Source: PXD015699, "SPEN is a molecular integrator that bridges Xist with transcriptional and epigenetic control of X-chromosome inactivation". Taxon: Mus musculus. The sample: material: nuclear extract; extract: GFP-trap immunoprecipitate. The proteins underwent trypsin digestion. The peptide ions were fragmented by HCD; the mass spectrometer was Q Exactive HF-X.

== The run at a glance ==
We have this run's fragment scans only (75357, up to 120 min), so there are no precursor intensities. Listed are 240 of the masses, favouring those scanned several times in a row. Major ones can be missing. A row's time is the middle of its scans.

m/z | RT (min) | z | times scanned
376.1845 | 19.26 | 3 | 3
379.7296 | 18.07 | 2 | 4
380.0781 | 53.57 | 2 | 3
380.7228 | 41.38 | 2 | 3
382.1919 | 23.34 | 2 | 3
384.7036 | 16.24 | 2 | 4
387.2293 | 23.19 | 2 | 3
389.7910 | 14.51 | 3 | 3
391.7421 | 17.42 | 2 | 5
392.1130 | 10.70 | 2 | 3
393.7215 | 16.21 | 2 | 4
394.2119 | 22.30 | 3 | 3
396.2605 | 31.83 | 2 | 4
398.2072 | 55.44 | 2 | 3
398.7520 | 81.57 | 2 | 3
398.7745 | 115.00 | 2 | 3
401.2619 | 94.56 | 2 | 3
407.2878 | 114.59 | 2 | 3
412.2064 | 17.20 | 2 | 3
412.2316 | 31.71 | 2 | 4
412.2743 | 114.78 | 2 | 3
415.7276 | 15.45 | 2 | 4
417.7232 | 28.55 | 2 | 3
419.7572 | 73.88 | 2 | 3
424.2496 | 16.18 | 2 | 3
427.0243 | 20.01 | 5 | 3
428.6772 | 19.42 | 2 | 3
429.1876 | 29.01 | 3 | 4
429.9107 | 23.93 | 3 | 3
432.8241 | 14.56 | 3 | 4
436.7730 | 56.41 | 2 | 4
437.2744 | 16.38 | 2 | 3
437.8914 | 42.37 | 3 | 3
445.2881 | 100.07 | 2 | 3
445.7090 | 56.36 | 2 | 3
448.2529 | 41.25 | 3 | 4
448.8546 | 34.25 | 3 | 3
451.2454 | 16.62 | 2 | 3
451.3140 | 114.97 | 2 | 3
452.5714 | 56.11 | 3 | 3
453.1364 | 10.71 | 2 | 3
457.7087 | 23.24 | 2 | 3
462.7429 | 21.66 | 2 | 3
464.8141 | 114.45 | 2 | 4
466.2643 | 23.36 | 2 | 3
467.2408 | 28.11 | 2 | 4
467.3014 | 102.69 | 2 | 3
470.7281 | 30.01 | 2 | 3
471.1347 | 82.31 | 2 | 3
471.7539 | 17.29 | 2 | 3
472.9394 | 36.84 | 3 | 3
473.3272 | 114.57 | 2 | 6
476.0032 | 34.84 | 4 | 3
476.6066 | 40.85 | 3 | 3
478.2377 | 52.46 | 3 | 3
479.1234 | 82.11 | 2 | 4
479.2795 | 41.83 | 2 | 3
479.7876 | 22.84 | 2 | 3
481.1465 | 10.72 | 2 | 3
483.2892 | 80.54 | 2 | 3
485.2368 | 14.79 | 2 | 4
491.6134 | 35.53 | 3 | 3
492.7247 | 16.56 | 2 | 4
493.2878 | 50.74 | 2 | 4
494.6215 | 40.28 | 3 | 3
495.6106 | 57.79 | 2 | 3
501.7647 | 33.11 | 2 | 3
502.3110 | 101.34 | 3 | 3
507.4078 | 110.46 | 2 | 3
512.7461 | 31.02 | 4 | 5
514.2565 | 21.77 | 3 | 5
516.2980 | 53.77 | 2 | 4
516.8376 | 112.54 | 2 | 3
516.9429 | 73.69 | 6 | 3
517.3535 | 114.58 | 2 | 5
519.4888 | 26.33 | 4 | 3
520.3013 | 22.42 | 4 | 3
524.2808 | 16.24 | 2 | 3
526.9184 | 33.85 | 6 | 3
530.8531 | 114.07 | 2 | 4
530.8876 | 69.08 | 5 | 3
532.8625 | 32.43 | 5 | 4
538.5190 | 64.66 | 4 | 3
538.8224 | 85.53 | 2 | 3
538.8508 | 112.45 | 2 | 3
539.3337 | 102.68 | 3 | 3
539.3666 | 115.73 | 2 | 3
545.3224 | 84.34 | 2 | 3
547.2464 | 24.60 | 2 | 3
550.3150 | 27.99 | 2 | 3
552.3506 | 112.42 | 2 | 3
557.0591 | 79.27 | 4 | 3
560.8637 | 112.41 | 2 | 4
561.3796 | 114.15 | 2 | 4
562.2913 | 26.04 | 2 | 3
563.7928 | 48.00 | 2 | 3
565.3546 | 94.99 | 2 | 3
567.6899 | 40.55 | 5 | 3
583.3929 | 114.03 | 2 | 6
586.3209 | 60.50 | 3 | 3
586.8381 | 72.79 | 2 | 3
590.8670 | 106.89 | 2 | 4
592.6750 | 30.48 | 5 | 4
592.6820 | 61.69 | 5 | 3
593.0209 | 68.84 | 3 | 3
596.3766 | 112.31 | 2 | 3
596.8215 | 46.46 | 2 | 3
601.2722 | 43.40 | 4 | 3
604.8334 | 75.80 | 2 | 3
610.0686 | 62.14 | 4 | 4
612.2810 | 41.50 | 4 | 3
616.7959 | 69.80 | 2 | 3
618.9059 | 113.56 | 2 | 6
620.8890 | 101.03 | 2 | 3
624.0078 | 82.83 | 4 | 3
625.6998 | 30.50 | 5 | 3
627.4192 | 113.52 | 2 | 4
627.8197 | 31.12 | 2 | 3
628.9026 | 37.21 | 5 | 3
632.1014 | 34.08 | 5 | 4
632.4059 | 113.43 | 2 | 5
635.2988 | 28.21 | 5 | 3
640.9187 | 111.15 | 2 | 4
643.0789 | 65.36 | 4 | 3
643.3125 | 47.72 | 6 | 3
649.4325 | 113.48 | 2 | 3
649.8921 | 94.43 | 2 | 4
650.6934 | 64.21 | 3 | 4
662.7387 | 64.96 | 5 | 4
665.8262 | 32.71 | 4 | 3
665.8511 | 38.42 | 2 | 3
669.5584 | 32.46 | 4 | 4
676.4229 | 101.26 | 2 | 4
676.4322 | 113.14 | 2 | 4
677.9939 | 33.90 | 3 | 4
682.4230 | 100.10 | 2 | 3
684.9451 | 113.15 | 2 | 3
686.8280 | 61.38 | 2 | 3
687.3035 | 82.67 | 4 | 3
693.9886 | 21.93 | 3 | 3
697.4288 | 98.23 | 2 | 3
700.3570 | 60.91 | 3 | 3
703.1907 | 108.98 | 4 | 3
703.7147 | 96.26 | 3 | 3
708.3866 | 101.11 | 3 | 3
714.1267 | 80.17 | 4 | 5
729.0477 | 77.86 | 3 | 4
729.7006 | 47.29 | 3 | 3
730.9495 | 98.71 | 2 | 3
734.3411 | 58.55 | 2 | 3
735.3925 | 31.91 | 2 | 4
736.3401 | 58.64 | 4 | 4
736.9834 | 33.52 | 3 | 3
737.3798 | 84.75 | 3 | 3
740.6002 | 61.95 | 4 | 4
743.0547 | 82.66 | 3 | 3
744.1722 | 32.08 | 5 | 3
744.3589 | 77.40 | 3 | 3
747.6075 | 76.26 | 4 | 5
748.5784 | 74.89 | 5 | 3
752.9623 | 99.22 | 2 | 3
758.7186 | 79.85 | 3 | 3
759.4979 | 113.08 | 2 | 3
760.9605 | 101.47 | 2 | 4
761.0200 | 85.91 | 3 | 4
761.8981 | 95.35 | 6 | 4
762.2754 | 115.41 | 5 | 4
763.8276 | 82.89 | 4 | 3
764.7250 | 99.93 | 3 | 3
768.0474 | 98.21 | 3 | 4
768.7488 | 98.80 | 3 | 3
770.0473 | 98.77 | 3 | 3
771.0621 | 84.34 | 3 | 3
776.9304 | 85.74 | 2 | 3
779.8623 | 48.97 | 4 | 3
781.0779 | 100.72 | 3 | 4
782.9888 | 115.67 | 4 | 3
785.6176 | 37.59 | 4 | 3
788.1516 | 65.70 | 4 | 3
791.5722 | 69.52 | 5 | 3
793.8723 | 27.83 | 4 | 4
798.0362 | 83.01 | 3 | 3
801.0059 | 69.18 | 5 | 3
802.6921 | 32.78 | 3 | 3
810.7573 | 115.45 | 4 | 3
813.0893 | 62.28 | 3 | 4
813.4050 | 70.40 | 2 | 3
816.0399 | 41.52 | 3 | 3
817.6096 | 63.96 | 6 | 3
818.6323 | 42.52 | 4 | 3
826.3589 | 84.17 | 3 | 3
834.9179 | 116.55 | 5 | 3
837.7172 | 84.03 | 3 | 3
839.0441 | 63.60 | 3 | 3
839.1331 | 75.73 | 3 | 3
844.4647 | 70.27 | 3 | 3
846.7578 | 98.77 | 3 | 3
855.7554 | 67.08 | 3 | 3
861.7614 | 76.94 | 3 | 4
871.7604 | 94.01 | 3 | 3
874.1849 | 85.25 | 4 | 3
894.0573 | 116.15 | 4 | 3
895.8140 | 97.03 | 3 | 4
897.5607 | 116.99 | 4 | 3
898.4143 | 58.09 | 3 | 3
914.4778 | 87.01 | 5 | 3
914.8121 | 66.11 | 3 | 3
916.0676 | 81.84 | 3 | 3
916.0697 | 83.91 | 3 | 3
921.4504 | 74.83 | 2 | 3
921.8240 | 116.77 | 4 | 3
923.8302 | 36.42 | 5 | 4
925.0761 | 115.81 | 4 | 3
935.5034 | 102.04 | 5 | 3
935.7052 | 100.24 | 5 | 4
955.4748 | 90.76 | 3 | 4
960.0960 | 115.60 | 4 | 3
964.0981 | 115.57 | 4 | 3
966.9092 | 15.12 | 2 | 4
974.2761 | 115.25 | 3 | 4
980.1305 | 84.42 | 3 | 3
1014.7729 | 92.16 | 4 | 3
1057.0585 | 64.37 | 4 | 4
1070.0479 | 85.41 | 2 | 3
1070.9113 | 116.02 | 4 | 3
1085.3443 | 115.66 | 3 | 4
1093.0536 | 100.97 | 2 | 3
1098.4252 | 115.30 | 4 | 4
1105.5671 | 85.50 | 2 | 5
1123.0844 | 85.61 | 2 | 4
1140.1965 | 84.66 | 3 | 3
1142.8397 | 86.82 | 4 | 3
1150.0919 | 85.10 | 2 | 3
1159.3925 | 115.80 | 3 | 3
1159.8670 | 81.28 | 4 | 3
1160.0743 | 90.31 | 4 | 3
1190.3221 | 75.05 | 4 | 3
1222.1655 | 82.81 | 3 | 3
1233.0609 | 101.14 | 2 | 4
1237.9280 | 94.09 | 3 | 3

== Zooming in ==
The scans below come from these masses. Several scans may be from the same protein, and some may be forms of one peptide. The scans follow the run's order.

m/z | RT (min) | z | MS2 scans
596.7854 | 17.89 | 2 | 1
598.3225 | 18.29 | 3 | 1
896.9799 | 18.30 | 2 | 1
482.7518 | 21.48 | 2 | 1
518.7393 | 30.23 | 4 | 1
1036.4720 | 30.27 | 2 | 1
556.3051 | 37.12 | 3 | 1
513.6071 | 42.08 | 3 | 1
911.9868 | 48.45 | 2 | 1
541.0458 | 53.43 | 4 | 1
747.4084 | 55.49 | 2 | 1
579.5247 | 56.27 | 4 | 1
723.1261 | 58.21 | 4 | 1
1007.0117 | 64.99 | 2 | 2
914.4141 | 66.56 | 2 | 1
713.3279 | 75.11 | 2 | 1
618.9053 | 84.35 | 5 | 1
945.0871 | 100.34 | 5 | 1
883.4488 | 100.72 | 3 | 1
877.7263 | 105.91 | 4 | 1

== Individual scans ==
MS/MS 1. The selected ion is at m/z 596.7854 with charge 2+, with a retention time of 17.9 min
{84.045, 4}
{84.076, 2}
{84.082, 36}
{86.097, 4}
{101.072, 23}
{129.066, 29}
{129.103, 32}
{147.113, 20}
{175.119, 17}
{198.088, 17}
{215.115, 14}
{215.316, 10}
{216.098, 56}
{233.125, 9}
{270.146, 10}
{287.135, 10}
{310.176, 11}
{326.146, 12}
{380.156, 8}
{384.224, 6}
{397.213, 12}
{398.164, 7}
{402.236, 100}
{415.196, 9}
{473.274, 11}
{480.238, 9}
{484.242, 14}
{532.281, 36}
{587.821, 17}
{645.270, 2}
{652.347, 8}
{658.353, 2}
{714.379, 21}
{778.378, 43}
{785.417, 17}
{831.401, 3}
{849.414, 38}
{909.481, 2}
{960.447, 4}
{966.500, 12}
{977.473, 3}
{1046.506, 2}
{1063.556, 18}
Best hit: GASQAGM(ox)TAPGTK
Conf.: 0.99
Protein: Calponin-1 (Cnn1, Q08091)
Identified fragments: y1 (147.113) | y4 (402.236) | y5 (473.274) | y8 (778.378) | y9 (849.414) | y10 (977.473) | b2 (129.066) | b3 (216.098) | b5 (415.196) | y1-18 (129.103) | y4-18 (384.224) | y8-64 (714.379) | y9-64 (785.417) | y9-18 (831.401) | y10-17 (960.447) | y10-18^2 (480.238) | b3-18 (198.088) | b4-18 (326.146) | b5-17 (398.164) | a2 (101.072) | internal TAP (270.146) | internal ASQ (287.135) | imm. Q-17 (84.045) | imm. K-17 (84.082)
Likely co-fragmented peptide: KPGEKTFTQR [z=2] - y1 (175.119) | y5 (652.347) | y7 (909.481) | y8 (966.500) | y9 (1063.556)

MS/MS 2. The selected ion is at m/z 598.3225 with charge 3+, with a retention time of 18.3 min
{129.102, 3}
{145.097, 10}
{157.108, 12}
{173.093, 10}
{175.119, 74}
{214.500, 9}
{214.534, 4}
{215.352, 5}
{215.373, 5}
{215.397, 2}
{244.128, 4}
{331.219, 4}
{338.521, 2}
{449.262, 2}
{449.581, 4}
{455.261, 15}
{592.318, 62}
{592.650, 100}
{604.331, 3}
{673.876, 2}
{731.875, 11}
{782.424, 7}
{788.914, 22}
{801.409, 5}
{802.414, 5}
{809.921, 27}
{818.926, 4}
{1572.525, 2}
Best hit: TAAADRTPARPQPERR
Conf.: 0.90
Protein: H1.10 linker histone (H1f10, A0A991ENW0)
Identified fragments: y1 (175.119) | y2 (331.219) | y6 (782.424) | y10^2 (604.331) | b2 (173.093) | b3 (244.128) | b14^2 (731.875) | b15^2 (809.921) | y1-18 (157.108) | y11-17^2 (673.876) | y14-17^2 (802.414) | b15-17^2 (801.409) | a2 (145.097) | p-18^3 (592.318) | p-17^3 (592.650)

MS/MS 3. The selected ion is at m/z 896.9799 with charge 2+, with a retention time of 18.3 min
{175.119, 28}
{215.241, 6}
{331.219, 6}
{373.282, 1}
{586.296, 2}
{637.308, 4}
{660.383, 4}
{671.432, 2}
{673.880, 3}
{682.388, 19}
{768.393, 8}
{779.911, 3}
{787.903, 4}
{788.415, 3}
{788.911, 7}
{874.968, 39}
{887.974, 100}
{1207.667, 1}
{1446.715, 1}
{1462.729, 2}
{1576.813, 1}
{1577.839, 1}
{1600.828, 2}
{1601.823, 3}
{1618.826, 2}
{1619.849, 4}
Best hit: TAAADRTPARPQPERR
Conf.: 0.90
Protein: H1.10 linker histone (H1f10, A0A991ENW0)
Identified fragments: y1 (175.119) | y2 (331.219) | y10 (1207.667) | y11^2 (682.388) | b6 (586.296) | b14 (1462.729) | b15 (1618.826) | y11-17^2 (673.880) | b15-18 (1600.828) | b15-17 (1601.823) | p-18^2 (887.974)

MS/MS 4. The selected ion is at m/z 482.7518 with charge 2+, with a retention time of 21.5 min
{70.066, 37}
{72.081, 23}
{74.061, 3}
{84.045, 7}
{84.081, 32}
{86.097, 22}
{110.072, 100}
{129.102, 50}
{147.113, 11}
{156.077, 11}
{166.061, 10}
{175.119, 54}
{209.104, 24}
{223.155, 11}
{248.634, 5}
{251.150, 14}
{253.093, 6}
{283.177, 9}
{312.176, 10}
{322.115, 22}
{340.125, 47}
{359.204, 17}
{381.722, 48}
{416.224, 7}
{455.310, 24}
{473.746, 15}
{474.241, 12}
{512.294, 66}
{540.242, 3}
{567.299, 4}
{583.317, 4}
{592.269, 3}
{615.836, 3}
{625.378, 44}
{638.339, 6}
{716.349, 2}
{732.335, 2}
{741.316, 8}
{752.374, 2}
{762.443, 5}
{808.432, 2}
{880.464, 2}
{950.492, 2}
Best hit: SDHLSLHR
Conf.: 0.99
Protein: Krueppel-like factor 8 (Klf8, Q8BLM0)
Identified fragments: y1 (175.119) | y2 (312.176) | y4 (512.294) | y5 (625.378) | y6 (762.443) | y6^2 (381.722) | b3 (340.125) | b5 (540.242) | b3-18 (322.115) | p-18^2 (473.746) | p-17^2 (474.241) | internal HL-28 (223.155) | internal HL (251.150) | internal DH (253.093) | imm. L/I (86.097) | imm. H (110.072)

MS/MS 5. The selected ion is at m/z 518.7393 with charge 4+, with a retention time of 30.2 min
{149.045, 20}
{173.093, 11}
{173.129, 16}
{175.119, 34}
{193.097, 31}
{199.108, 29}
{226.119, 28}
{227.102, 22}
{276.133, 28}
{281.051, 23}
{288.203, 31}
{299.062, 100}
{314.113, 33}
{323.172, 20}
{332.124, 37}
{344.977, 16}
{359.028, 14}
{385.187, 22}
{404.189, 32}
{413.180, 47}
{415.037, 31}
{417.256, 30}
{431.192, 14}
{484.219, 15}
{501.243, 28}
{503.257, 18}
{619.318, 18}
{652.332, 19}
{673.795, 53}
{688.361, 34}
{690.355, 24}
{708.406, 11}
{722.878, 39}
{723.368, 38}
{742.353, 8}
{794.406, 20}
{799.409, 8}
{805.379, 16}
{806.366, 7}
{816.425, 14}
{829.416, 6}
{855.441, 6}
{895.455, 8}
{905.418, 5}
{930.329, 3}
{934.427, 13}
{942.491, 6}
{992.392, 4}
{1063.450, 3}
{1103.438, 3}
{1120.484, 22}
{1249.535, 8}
Best hit: FQQPPQPEGEEDASDGGRK
Conf.: 0.99
Protein: RNA cytosine C(5)-methyltransferase NSUN2 (Nsun2, Q1HFZ0)
Identified fragments: y4 (417.256) | y6 (619.318) | y7 (690.355) | y8 (805.379) | y9 (934.427) | y10 (1063.450) | y11 (1120.484) | y12 (1249.535) | y13^2 (673.795) | b2 (276.133) | b3 (404.189) | b4 (501.243) | y11-17 (1103.438) | b4-17 (484.219) | internal QPP (323.172)

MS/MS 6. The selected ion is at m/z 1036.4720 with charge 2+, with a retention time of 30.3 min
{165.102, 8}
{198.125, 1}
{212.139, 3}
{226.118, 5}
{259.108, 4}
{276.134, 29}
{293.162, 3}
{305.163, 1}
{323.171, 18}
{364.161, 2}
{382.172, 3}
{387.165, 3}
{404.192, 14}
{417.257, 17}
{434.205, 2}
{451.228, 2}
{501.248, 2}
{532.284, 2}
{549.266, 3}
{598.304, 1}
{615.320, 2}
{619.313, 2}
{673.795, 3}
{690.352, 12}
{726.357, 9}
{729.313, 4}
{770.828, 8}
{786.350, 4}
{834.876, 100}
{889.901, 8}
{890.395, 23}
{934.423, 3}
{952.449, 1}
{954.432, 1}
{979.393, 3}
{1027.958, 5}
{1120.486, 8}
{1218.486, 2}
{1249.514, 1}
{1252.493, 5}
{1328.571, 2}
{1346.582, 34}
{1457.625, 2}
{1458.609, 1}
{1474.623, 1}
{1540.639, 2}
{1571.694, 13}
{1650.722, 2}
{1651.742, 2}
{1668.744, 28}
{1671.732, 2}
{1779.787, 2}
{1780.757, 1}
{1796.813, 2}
Same neutral mass as scan 5, in a different charge state and at about the same time. The peaks in common include scan 5's b3, b4, y4, y6, y7, y9, y11 and y13^2.
Best hit: FQQPPQPEGEEDASDGGRK
Conf.: 0.99
Protein: RNA cytosine C(5)-methyltransferase NSUN2 (Nsun2, Q1HFZ0)
Identified fragments: y4 (417.257) | y5 (532.284) | y6 (619.313) | y7 (690.352) | y9 (934.423) | y11 (1120.486) | y13 (1346.582) | y13^2 (673.795) | y15 (1571.694) | y15^2 (786.350) | y16 (1668.744) | y16^2 (834.876) | y17 (1796.813) | b2 (276.134) | b3 (404.192) | b4 (501.248) | b5 (598.304) | b6 (726.357) | b8 (952.449) | y13-18 (1328.571) | y14-17 (1457.625) | y14-17^2 (729.313) | y16-18 (1650.722) | y17-17 (1779.787) | y17-18^2 (889.901) | y17-17^2 (890.395) | b2-17 (259.108) | b3-17 (387.165) | p-17^2 (1027.958) | internal QP-28 (198.125) | internal QP (226.118) | internal QPP (323.171) | internal QQPP (451.228) | internal PPQPE (549.266)

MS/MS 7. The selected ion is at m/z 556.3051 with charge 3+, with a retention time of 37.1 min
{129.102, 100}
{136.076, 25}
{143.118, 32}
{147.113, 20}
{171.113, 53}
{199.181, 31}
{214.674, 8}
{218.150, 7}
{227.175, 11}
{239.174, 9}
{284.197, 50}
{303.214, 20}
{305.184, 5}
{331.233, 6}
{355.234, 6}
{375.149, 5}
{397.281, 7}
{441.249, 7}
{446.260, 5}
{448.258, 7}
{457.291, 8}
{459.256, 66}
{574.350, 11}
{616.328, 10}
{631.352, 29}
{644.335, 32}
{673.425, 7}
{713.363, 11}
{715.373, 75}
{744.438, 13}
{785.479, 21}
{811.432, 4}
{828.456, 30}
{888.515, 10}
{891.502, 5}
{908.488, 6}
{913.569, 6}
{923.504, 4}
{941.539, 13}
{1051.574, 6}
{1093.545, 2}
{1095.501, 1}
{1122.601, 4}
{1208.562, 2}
Best hit: KLSSEAYSQVKDLAK
Conf.: 0.99
Protein: RNA cytosine C(5)-methyltransferase NSUN2 (Nsun2, Q1HFZ0)
Identified fragments: y1 (147.113) | y2 (218.150) | y3 (331.233) | y4 (446.260) | y5 (574.350) | y6 (673.425) | y8 (888.515) | y9 (1051.574) | y10 (1122.601) | y13^2 (713.363) | b6 (616.328) | b10 (1093.545) | y1-18 (129.102) | imm. Y (136.076)
Likely co-fragmented peptide: AVLIAGQPGTGK [z=2] - b2 (171.113) | b3 (284.197) | b4 (397.281) | y5 (459.256) | y7 (644.335) | y8 (715.373) | y9 (828.456) | y10 (941.539)

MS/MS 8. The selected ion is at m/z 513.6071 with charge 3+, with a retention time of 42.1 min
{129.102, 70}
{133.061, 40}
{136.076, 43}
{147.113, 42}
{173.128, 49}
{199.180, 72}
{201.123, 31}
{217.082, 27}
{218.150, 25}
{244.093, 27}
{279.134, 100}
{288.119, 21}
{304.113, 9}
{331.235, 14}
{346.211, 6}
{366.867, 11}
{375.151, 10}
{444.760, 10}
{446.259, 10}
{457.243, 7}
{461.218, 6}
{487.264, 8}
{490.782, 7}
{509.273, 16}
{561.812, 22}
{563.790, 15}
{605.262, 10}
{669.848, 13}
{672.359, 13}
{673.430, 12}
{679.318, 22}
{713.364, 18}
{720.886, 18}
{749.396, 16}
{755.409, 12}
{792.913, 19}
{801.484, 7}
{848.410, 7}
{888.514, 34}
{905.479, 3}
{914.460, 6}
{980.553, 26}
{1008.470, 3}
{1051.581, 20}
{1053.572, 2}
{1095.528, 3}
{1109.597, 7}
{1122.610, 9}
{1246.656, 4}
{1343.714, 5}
Compared with scan 7, the neutral mass is about 128.09 Da lighter. Shared peaks include scan 7's y2, y3, y4, y6, y8, y9, y10 and y13^2.
Best hit: LSSEAYSQVKDLAK
Conf.: 0.99
Protein: RNA cytosine C(5)-methyltransferase NSUN2 (Nsun2, Q1HFZ0)
Identified fragments: y1 (147.113) | y2 (218.150) | y3 (331.235) | y4 (446.259) | y6 (673.430) | y7 (801.484) | y8 (888.514) | y8^2 (444.760) | y9 (1051.581) | y10 (1122.610) | y10^2 (561.812) | y12^2 (669.848) | y13^2 (713.364) | b2 (201.123) | y1-18 (129.102) | a2 (173.128) | internal SEA (288.119) | internal SSE (304.113) | internal SSEA (375.151) | imm. Y (136.076)
Likely co-fragmented peptide: LIDQSGPPHEPKFVYQAK [z=4] - y3 (346.211) | y4 (509.273) | y6 (755.409) | y8 (980.553) | y9 (1109.597) | y10 (1246.656) | y11 (1343.714)

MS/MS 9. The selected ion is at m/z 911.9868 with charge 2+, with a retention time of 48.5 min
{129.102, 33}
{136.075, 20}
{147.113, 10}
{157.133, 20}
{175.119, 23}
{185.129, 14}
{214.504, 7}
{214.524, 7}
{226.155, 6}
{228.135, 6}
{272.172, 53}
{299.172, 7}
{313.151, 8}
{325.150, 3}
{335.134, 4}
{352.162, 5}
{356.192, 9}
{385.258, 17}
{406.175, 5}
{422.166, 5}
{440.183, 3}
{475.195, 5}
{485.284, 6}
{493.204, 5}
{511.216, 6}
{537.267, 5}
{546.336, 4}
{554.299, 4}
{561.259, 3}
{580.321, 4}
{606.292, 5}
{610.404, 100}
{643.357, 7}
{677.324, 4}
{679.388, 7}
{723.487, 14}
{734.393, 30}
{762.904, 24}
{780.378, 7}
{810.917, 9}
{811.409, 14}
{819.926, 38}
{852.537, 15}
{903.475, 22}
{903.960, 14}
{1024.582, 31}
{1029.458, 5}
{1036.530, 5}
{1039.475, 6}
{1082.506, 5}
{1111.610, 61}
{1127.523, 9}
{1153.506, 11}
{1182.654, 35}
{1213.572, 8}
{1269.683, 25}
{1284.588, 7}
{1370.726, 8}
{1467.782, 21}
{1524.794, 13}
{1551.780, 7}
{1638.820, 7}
Best hit: AINGPTSASGDEIPKLPR
Conf.: 0.99
Protein: RNA-binding protein FXR1 (Fxr1, Q61584)
Identified fragments: y1 (175.119) | y2 (272.172) | y3 (385.258) | y5 (610.404) | y6 (723.487) | y7 (852.537) | y9 (1024.582) | y10 (1111.610) | y11 (1182.654) | y12 (1269.683) | y13 (1370.726) | y14 (1467.782) | y14^2 (734.393) | y15 (1524.794) | y15^2 (762.904) | y16^2 (819.926) | b2 (185.129) | b3 (299.172) | b4 (356.192) | b6 (554.299) | b13 (1213.572) | y16-18^2 (810.917) | y16-17^2 (811.409) | b6-17 (537.267) | a2 (157.133) | p-17^2 (903.475) | internal PK (226.155) | internal IN (228.135)

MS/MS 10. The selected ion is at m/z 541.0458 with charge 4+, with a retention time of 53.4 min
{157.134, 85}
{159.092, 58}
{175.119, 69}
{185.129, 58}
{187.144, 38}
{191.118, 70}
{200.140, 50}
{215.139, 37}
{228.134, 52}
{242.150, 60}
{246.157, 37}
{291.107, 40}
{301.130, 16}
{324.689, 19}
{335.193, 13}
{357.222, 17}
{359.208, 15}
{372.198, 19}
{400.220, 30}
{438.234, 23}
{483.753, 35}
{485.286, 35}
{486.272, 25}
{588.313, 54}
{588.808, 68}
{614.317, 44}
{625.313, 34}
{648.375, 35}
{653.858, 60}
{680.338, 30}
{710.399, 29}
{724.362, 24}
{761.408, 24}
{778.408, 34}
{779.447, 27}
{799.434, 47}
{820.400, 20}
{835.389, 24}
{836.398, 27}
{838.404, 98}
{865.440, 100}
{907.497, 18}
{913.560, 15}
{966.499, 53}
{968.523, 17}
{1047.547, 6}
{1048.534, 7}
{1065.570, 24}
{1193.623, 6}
Best hit: ALVQNDTLLQVKGTGANGSFK
Conf.: 0.90
Protein: H1.10 linker histone (H1f10, A0A991ENW0)
Identified fragments: y4 (438.234) | y7 (680.338) | y9 (838.404) | y10 (966.499) | y10^2 (483.753) | y11 (1065.570) | y12 (1193.623) | y13^2 (653.858) | y14^2 (710.399) | b2 (185.129) | y9-18 (820.400) | y11-18 (1047.547) | y11-17 (1048.534) | y12-18^2 (588.313) | y12-17^2 (588.808) | b7-18 (724.362) | a2 (157.134)

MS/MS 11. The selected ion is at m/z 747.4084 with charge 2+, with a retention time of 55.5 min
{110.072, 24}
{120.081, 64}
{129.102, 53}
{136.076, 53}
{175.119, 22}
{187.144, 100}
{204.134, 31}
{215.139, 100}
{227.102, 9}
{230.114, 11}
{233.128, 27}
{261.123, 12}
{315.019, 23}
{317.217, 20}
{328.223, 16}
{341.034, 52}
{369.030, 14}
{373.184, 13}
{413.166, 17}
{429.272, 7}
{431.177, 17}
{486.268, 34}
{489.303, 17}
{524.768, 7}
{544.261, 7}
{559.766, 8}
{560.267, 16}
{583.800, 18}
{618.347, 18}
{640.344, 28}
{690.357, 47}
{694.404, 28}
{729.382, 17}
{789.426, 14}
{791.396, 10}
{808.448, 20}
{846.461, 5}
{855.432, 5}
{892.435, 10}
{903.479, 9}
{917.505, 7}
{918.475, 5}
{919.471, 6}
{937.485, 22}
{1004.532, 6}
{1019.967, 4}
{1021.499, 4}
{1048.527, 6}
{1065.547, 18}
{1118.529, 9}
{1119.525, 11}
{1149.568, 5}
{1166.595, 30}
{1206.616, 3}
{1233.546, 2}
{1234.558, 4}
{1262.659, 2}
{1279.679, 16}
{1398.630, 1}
Best hit: TLLTQENPFFRK
Conf.: 0.99
Protein: RNA cytosine C(5)-methyltransferase NSUN2 (Nsun2, Q1HFZ0)
Identified fragments: y5 (694.404) | y6 (808.448) | y7 (937.485) | y8 (1065.547) | y9 (1166.595) | y9^2 (583.800) | y10 (1279.679) | y10^2 (640.344) | b2 (215.139) | b3 (328.223) | b4 (429.272) | y1-18 (129.102) | y7-18 (919.471) | y8-17 (1048.527) | y8-17^2 (524.768) | y9-17 (1149.568) | y10-17 (1262.659) | a2 (187.144) | internal TQ (230.114) | imm. F (120.081)

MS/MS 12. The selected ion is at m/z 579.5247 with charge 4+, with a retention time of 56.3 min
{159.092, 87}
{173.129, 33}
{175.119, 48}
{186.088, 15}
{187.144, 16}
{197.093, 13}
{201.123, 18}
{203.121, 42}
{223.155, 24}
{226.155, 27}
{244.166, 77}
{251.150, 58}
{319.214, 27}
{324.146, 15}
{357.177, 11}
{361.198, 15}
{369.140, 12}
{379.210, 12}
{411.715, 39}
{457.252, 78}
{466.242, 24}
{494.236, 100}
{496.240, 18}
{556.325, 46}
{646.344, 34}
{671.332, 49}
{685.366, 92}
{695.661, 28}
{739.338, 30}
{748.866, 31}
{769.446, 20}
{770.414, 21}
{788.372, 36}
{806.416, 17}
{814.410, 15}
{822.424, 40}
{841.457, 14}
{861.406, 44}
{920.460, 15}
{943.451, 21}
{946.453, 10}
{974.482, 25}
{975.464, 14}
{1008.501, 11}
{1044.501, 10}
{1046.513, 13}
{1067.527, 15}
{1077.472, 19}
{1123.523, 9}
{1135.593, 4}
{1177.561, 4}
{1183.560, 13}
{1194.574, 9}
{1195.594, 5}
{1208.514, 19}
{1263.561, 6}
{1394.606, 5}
Best hit: VMTRDGQWFADWHEVPQGR
Conf.: 0.99
Protein: RNA cytosine C(5)-methyltransferase NSUN2 (Nsun2, Q1HFZ0)
Identified fragments: y1 (175.119) | y4 (457.252) | y5 (556.325) | y6 (685.366) | y7 (822.424) | y7^2 (411.715) | y8 (1008.501) | y9 (1123.523) | y10 (1194.574) | y17^3 (695.661) | y18^3 (739.338) | b7 (788.372) | y8-17^2 (496.240) | a2 (203.121) | internal GQ (186.088) | internal WH (324.146) | imm. W (159.092)

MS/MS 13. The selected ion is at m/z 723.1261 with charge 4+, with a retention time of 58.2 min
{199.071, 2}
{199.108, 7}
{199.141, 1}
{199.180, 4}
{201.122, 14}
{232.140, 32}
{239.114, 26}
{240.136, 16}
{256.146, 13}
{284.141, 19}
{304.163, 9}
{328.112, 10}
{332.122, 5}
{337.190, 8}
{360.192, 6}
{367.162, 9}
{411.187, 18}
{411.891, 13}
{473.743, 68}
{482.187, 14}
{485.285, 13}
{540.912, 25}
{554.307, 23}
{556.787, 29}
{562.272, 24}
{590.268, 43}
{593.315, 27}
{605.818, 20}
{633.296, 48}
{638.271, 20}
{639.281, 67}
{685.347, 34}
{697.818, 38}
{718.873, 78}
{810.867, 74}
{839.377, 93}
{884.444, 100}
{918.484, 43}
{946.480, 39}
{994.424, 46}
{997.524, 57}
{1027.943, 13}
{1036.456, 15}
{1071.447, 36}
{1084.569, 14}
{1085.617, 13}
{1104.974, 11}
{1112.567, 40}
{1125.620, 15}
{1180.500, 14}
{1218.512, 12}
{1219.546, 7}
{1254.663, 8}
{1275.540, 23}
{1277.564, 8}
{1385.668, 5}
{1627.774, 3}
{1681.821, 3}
Best hit: HTQIRPTMFPPTDLEKLQAMHLER
Conf.: 0.90
Protein: RNA cytosine C(5)-methyltransferase NSUN2 (Nsun2, Q1HFZ0)
Identified fragments: y2 (304.163) | y4 (554.307) | y5 (685.347) | y7 (884.444) | y8 (997.524) | y9 (1125.620) | y10 (1254.663) | y15^3 (593.315) | b2 (239.114) | b9 (1112.567) | b9^2 (556.787) | a9 (1084.569) | p-17^4 (718.873) | internal PPTD (411.187)

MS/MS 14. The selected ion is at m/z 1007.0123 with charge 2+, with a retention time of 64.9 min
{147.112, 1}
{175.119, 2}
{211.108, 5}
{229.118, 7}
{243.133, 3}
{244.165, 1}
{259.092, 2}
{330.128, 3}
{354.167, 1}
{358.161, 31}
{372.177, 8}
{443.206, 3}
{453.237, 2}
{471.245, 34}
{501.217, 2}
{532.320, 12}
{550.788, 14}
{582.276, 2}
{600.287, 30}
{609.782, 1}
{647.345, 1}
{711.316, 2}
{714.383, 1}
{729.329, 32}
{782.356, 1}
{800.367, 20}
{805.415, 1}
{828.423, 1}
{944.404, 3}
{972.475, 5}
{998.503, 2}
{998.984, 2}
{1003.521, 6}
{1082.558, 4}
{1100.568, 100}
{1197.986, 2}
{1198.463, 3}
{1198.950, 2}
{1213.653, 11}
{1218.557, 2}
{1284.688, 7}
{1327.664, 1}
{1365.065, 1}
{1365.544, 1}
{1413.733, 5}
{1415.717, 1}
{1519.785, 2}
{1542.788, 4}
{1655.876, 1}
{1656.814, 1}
Best hit: (ac)-SVELEEALPPTSADGTARK
Conf.: 0.99
Protein: H1.10 linker histone (H1f10, A0A991ENW0)
Identified fragments: y1 (147.112) | y5 (532.320) | y6 (647.345) | y8 (805.415) | y10 (1003.521) | y11 (1100.568) | y11^2 (550.788) | y12 (1213.653) | y13 (1284.688) | y14 (1413.733) | b2 (229.118) | b3 (358.161) | b4 (471.245) | b5 (600.287) | b6 (729.329) | b7 (800.367) | y11-18 (1082.558) | b2-18 (211.108) | b4-18 (453.237) | b5-18 (582.276) | b6-18 (711.316) | b7-18 (782.356) | p-17^2 (998.503) | internal EL (243.133) | internal EE (259.092) | internal EEA (330.128) | internal ELE-18 (354.167) | internal ELE (372.177) | internal ELEE (501.217)

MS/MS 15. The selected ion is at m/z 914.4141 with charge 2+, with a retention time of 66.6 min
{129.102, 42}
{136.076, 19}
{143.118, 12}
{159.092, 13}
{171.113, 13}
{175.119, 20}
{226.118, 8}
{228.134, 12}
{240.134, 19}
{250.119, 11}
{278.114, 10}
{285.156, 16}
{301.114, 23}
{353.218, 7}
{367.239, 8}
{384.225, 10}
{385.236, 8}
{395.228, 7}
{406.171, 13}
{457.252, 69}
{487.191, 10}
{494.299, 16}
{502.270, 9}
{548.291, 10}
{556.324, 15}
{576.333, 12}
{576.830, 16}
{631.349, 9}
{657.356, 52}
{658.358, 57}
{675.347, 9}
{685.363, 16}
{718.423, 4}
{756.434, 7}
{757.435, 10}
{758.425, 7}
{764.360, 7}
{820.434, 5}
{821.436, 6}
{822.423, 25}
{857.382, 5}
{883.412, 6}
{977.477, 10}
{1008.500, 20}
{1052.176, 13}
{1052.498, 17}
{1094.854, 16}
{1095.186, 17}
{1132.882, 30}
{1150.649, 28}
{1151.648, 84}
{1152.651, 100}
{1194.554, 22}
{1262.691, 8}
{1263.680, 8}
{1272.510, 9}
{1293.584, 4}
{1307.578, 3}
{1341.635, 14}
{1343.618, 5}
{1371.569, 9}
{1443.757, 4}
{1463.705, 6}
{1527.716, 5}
Against scan 12, the neutral mass is about 487.26 Da lighter. Recurring here: that scan's y1, y4, y5, y6, y7, y8 and y10. Moved by the same mass: scan 12's b7 to 301.114 (b3 here).
Best hit: DGQWFADWHEVPQGR
Conf.: 0.99
Protein: RNA cytosine C(5)-methyltransferase NSUN2 (Nsun2, Q1HFZ0)
Identified fragments: y1 (175.119) | y4 (457.252) | y5 (556.324) | y6 (685.363) | y7 (822.423) | y8 (1008.500) | y10 (1194.554) | y11 (1341.635) | y12 (1527.716) | y12^2 (764.360) | b3 (301.114) | b4 (487.191) | b10 (1272.510) | b11 (1371.569) | imm. W (159.092)

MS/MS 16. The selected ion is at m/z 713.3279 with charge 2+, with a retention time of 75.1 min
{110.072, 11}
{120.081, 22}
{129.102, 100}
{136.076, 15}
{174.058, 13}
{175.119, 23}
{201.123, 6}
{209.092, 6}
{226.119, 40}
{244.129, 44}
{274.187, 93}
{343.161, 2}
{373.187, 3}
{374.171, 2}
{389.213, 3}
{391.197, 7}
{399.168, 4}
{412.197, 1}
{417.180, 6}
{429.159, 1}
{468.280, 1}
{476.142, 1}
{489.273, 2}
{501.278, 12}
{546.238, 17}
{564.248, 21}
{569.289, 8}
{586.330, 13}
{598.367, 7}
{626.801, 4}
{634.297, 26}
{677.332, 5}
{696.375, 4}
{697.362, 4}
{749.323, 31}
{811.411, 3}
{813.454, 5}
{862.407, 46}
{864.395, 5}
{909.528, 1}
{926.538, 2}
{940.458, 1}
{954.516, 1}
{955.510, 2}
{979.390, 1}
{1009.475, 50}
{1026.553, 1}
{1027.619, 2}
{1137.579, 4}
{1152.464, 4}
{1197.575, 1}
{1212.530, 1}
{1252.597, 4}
Best hit: (ac)-MDKFIDNMDVR
Conf.: 0.99
Protein: Krueppel-like factor 8 (Klf8, Q8BLM0)
Identified fragments: y1 (175.119) | y2 (274.187) | y3 (389.213) | y5 (634.297) | y6 (749.323) | y7 (862.407) | y8 (1009.475) | y9 (1137.579) | y9^2 (569.289) | y10 (1252.597) | y10^2 (626.801) | b1 (174.058) | b3 (417.180) | b4 (564.248) | b5 (677.332) | b9 (1152.464) | b3-18 (399.168) | b4-18 (546.238) | internal DK (244.129) | internal IDN (343.161) | internal DKF (391.197) | internal DNMD (476.142) | imm. F (120.081)

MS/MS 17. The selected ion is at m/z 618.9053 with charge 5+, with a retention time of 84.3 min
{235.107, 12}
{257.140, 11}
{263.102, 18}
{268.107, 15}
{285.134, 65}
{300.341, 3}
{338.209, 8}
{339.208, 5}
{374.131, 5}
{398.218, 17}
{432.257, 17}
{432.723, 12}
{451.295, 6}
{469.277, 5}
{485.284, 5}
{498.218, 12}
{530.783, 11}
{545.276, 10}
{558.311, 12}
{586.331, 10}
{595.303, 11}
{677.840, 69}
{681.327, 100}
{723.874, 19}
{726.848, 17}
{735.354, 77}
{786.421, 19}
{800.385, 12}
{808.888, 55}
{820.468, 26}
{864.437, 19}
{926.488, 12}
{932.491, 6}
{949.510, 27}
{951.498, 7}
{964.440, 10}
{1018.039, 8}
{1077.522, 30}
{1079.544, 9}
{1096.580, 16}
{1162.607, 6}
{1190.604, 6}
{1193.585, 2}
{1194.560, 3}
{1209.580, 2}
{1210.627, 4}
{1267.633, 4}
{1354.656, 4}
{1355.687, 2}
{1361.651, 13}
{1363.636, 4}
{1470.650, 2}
Best hit: FHLDLTHPVEDGIFDSGNFEQFLREK
Conf.: 0.99
Protein: Ribosomal protein eL22-like 1 (Rpl22l1, Q9D7S7)
Identified fragments: y3 (432.257) | y6 (820.468) | y7 (949.510) | y8 (1096.580) | y9 (1210.627) | y10 (1267.633) | y11^2 (677.840) | y12^2 (735.354) | y13^2 (808.888) | b2 (285.134) | b3 (398.218) | b7 (864.437) | b7^2 (432.723) | b9^2 (530.783) | b10^2 (595.303) | b12 (1361.651) | b12^2 (681.327) | y7-17 (932.491) | y8-17 (1079.544) | y9-17 (1193.585) | y12-17^2 (726.848) | a2 (257.140) | internal FD-28 (235.107) | internal FD (263.102) | internal DSGN (374.131) | internal PVEDG (498.218)

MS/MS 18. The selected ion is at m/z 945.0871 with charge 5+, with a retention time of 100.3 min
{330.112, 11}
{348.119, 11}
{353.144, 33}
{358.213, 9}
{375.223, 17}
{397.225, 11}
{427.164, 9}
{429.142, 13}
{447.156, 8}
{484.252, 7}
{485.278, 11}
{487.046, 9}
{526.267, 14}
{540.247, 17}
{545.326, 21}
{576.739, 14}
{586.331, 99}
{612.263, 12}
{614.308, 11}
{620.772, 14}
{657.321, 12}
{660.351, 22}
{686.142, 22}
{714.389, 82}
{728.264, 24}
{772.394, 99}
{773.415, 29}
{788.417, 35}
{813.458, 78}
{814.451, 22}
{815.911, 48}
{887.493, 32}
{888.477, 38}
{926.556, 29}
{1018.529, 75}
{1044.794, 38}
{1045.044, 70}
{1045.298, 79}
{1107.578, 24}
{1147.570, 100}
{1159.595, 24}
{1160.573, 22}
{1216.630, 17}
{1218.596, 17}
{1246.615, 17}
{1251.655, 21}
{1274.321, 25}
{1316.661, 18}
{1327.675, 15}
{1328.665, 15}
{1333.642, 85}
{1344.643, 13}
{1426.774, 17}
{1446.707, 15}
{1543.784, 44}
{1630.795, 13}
Best hit: EEGMVPFIFVGTRENISNAQALLEYHLSYLQEVEQLRLER
Conf.: 0.60
Competing matches: other, 0.40
Protein: a variant or close relative of RNA-binding protein FXR1 (Fxr1, Q61584), if the peptide is right
Identified fragments: y9^2 (586.331) | y12^2 (788.417) | y14^2 (888.477) | y18^2 (1159.595) | y18^3 (773.415) | y20^2 (1251.655) | b4 (447.156) | b4-18 (429.142) | b13-17 (1446.707)

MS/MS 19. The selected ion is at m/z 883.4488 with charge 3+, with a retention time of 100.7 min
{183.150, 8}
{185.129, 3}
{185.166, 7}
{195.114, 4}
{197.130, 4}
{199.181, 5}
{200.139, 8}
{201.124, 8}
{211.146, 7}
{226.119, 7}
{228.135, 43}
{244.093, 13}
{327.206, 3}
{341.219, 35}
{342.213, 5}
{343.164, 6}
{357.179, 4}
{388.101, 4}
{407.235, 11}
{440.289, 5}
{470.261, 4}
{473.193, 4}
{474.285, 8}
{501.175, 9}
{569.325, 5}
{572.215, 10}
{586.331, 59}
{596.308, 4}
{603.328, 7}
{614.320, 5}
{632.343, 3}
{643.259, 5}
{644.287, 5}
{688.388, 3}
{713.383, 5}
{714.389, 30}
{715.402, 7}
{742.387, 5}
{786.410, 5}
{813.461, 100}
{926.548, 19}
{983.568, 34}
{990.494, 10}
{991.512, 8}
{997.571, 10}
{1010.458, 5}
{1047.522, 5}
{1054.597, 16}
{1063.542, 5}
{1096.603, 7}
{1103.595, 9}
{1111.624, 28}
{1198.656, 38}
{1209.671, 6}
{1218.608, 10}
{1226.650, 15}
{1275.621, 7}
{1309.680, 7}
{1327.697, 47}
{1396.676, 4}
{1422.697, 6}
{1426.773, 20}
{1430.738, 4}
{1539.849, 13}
Best hit: GVEEQTKAFLDGFNEVAPLEWLR
Conf.: 0.90
Protein: NEDD4-like E3 ubiquitin-protein ligase WWP2 (Wwp2, Q9DBH0)
Identified fragments: y3 (474.285) | y4 (603.328) | y6 (813.461) | y6^2 (407.235) | y8 (983.568) | y10 (1226.650) | y12 (1430.738) | b6 (644.287) | b9 (990.494) | b10 (1103.595) | b11 (1218.608) | b12 (1275.621) | b13 (1422.697) | internal NEV (343.164)

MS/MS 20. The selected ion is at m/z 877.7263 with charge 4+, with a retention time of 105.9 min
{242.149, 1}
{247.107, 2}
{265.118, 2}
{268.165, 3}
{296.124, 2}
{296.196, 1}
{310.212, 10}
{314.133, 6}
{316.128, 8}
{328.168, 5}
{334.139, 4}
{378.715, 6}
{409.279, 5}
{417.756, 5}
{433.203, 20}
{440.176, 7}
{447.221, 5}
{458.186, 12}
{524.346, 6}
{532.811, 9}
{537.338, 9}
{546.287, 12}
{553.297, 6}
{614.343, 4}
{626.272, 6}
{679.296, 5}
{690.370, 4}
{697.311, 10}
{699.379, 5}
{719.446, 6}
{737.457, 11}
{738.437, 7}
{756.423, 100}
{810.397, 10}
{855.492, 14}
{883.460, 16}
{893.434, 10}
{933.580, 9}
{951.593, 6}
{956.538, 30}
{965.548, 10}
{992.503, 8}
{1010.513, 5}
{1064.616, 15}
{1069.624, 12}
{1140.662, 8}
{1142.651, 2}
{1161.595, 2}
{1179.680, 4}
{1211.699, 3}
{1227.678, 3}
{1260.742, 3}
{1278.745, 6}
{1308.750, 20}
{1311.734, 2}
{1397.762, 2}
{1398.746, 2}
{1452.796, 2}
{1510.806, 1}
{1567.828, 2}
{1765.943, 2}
Best hit: TIPLVVQSLPMVYTSLPTDGSPAAITVPLIGGDGK
Conf.: 0.90
Protein: Krueppel-like factor 8 (Klf8, Q8BLM0)
Identified fragments: y5 (433.203) | y6 (546.287) | y8 (756.423) | y8^2 (378.715) | y9 (855.492) | y10 (956.538) | y11 (1069.624) | y12 (1140.662) | y13 (1211.699) | y14 (1308.750) | y16 (1452.796) | y17 (1567.828) | y19 (1765.943) | b5 (524.346) | b9 (951.593) | b11 (1179.680) | b12 (1278.745) | b9-18 (933.580) | b12-18 (1260.742) | internal YT-18 (247.107) | internal YT (265.118) | internal PTD-18 (296.124) | internal PLV (310.212) | internal PTD (314.133) | internal PMV (328.168) | internal PLVV (409.279) | internal PTDGS (458.186) | internal PLVVQ (537.338) | internal PLIGGD (553.297)

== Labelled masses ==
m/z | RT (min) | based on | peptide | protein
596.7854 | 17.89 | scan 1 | GASQAGM(ox)TAPGTK | Cnn1
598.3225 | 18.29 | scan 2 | TAAADRTPARPQPERR | H1f10
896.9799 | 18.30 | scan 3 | TAAADRTPARPQPERR | H1f10
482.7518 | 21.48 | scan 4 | SDHLSLHR | Klf8
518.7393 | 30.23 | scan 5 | FQQPPQPEGEEDASDGGRK | Nsun2
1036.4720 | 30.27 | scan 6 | FQQPPQPEGEEDASDGGRK | Nsun2
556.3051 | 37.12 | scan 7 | KLSSEAYSQVKDLAK | Nsun2
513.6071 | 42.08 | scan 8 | LSSEAYSQVKDLAK | Nsun2
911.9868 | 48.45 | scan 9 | AINGPTSASGDEIPKLPR | Fxr1
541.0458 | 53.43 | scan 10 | ALVQNDTLLQVKGTGANGSFK | H1f10
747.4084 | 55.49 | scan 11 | TLLTQENPFFRK | Nsun2
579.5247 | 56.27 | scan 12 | VMTRDGQWFADWHEVPQGR | Nsun2
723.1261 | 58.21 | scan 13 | HTQIRPTMFPPTDLEKLQAMHLER | Nsun2
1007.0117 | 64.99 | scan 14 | (ac)-SVELEEALPPTSADGTARK | H1f10
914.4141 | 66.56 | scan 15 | DGQWFADWHEVPQGR | Nsun2
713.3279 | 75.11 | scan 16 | (ac)-MDKFIDNMDVR | Klf8
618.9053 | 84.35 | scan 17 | FHLDLTHPVEDGIFDSGNFEQFLREK | Rpl22l1
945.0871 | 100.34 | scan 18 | EEGMVPFIFVGTRENISNAQALLEYHLSYLQEVEQLRLER (uncertain) | a variant or close relative of Fxr1, if the peptide is right
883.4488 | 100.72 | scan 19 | GVEEQTKAFLDGFNEVAPLEWLR | Wwp2
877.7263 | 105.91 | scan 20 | TIPLVVQSLPMVYTSLPTDGSPAAITVPLIGGDGK | Klf8

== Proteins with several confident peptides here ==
- Scans 2, 3, 10 and 14: 3 peptides of H1.10 linker histone (H1f10, A0A991ENW0). These scans cover residues 53-71, 145-165 and 192-207 of its 239 residues.
- Scans 4, 16 and 20: 3 peptides of Krueppel-like factor 8 (Klf8, Q8BLM0). These scans cover residues 1-11, 173-207 and 342-349 of its 355 residues.
- Scans 5, 6, 7, 8, 11, 12, 13 and 15: 7 peptides of RNA cytosine C(5)-methyltransferase NSUN2 (Nsun2, Q1HFZ0). These scans cover residues 10-28, 366-408 and 628-653 of its 757 residues.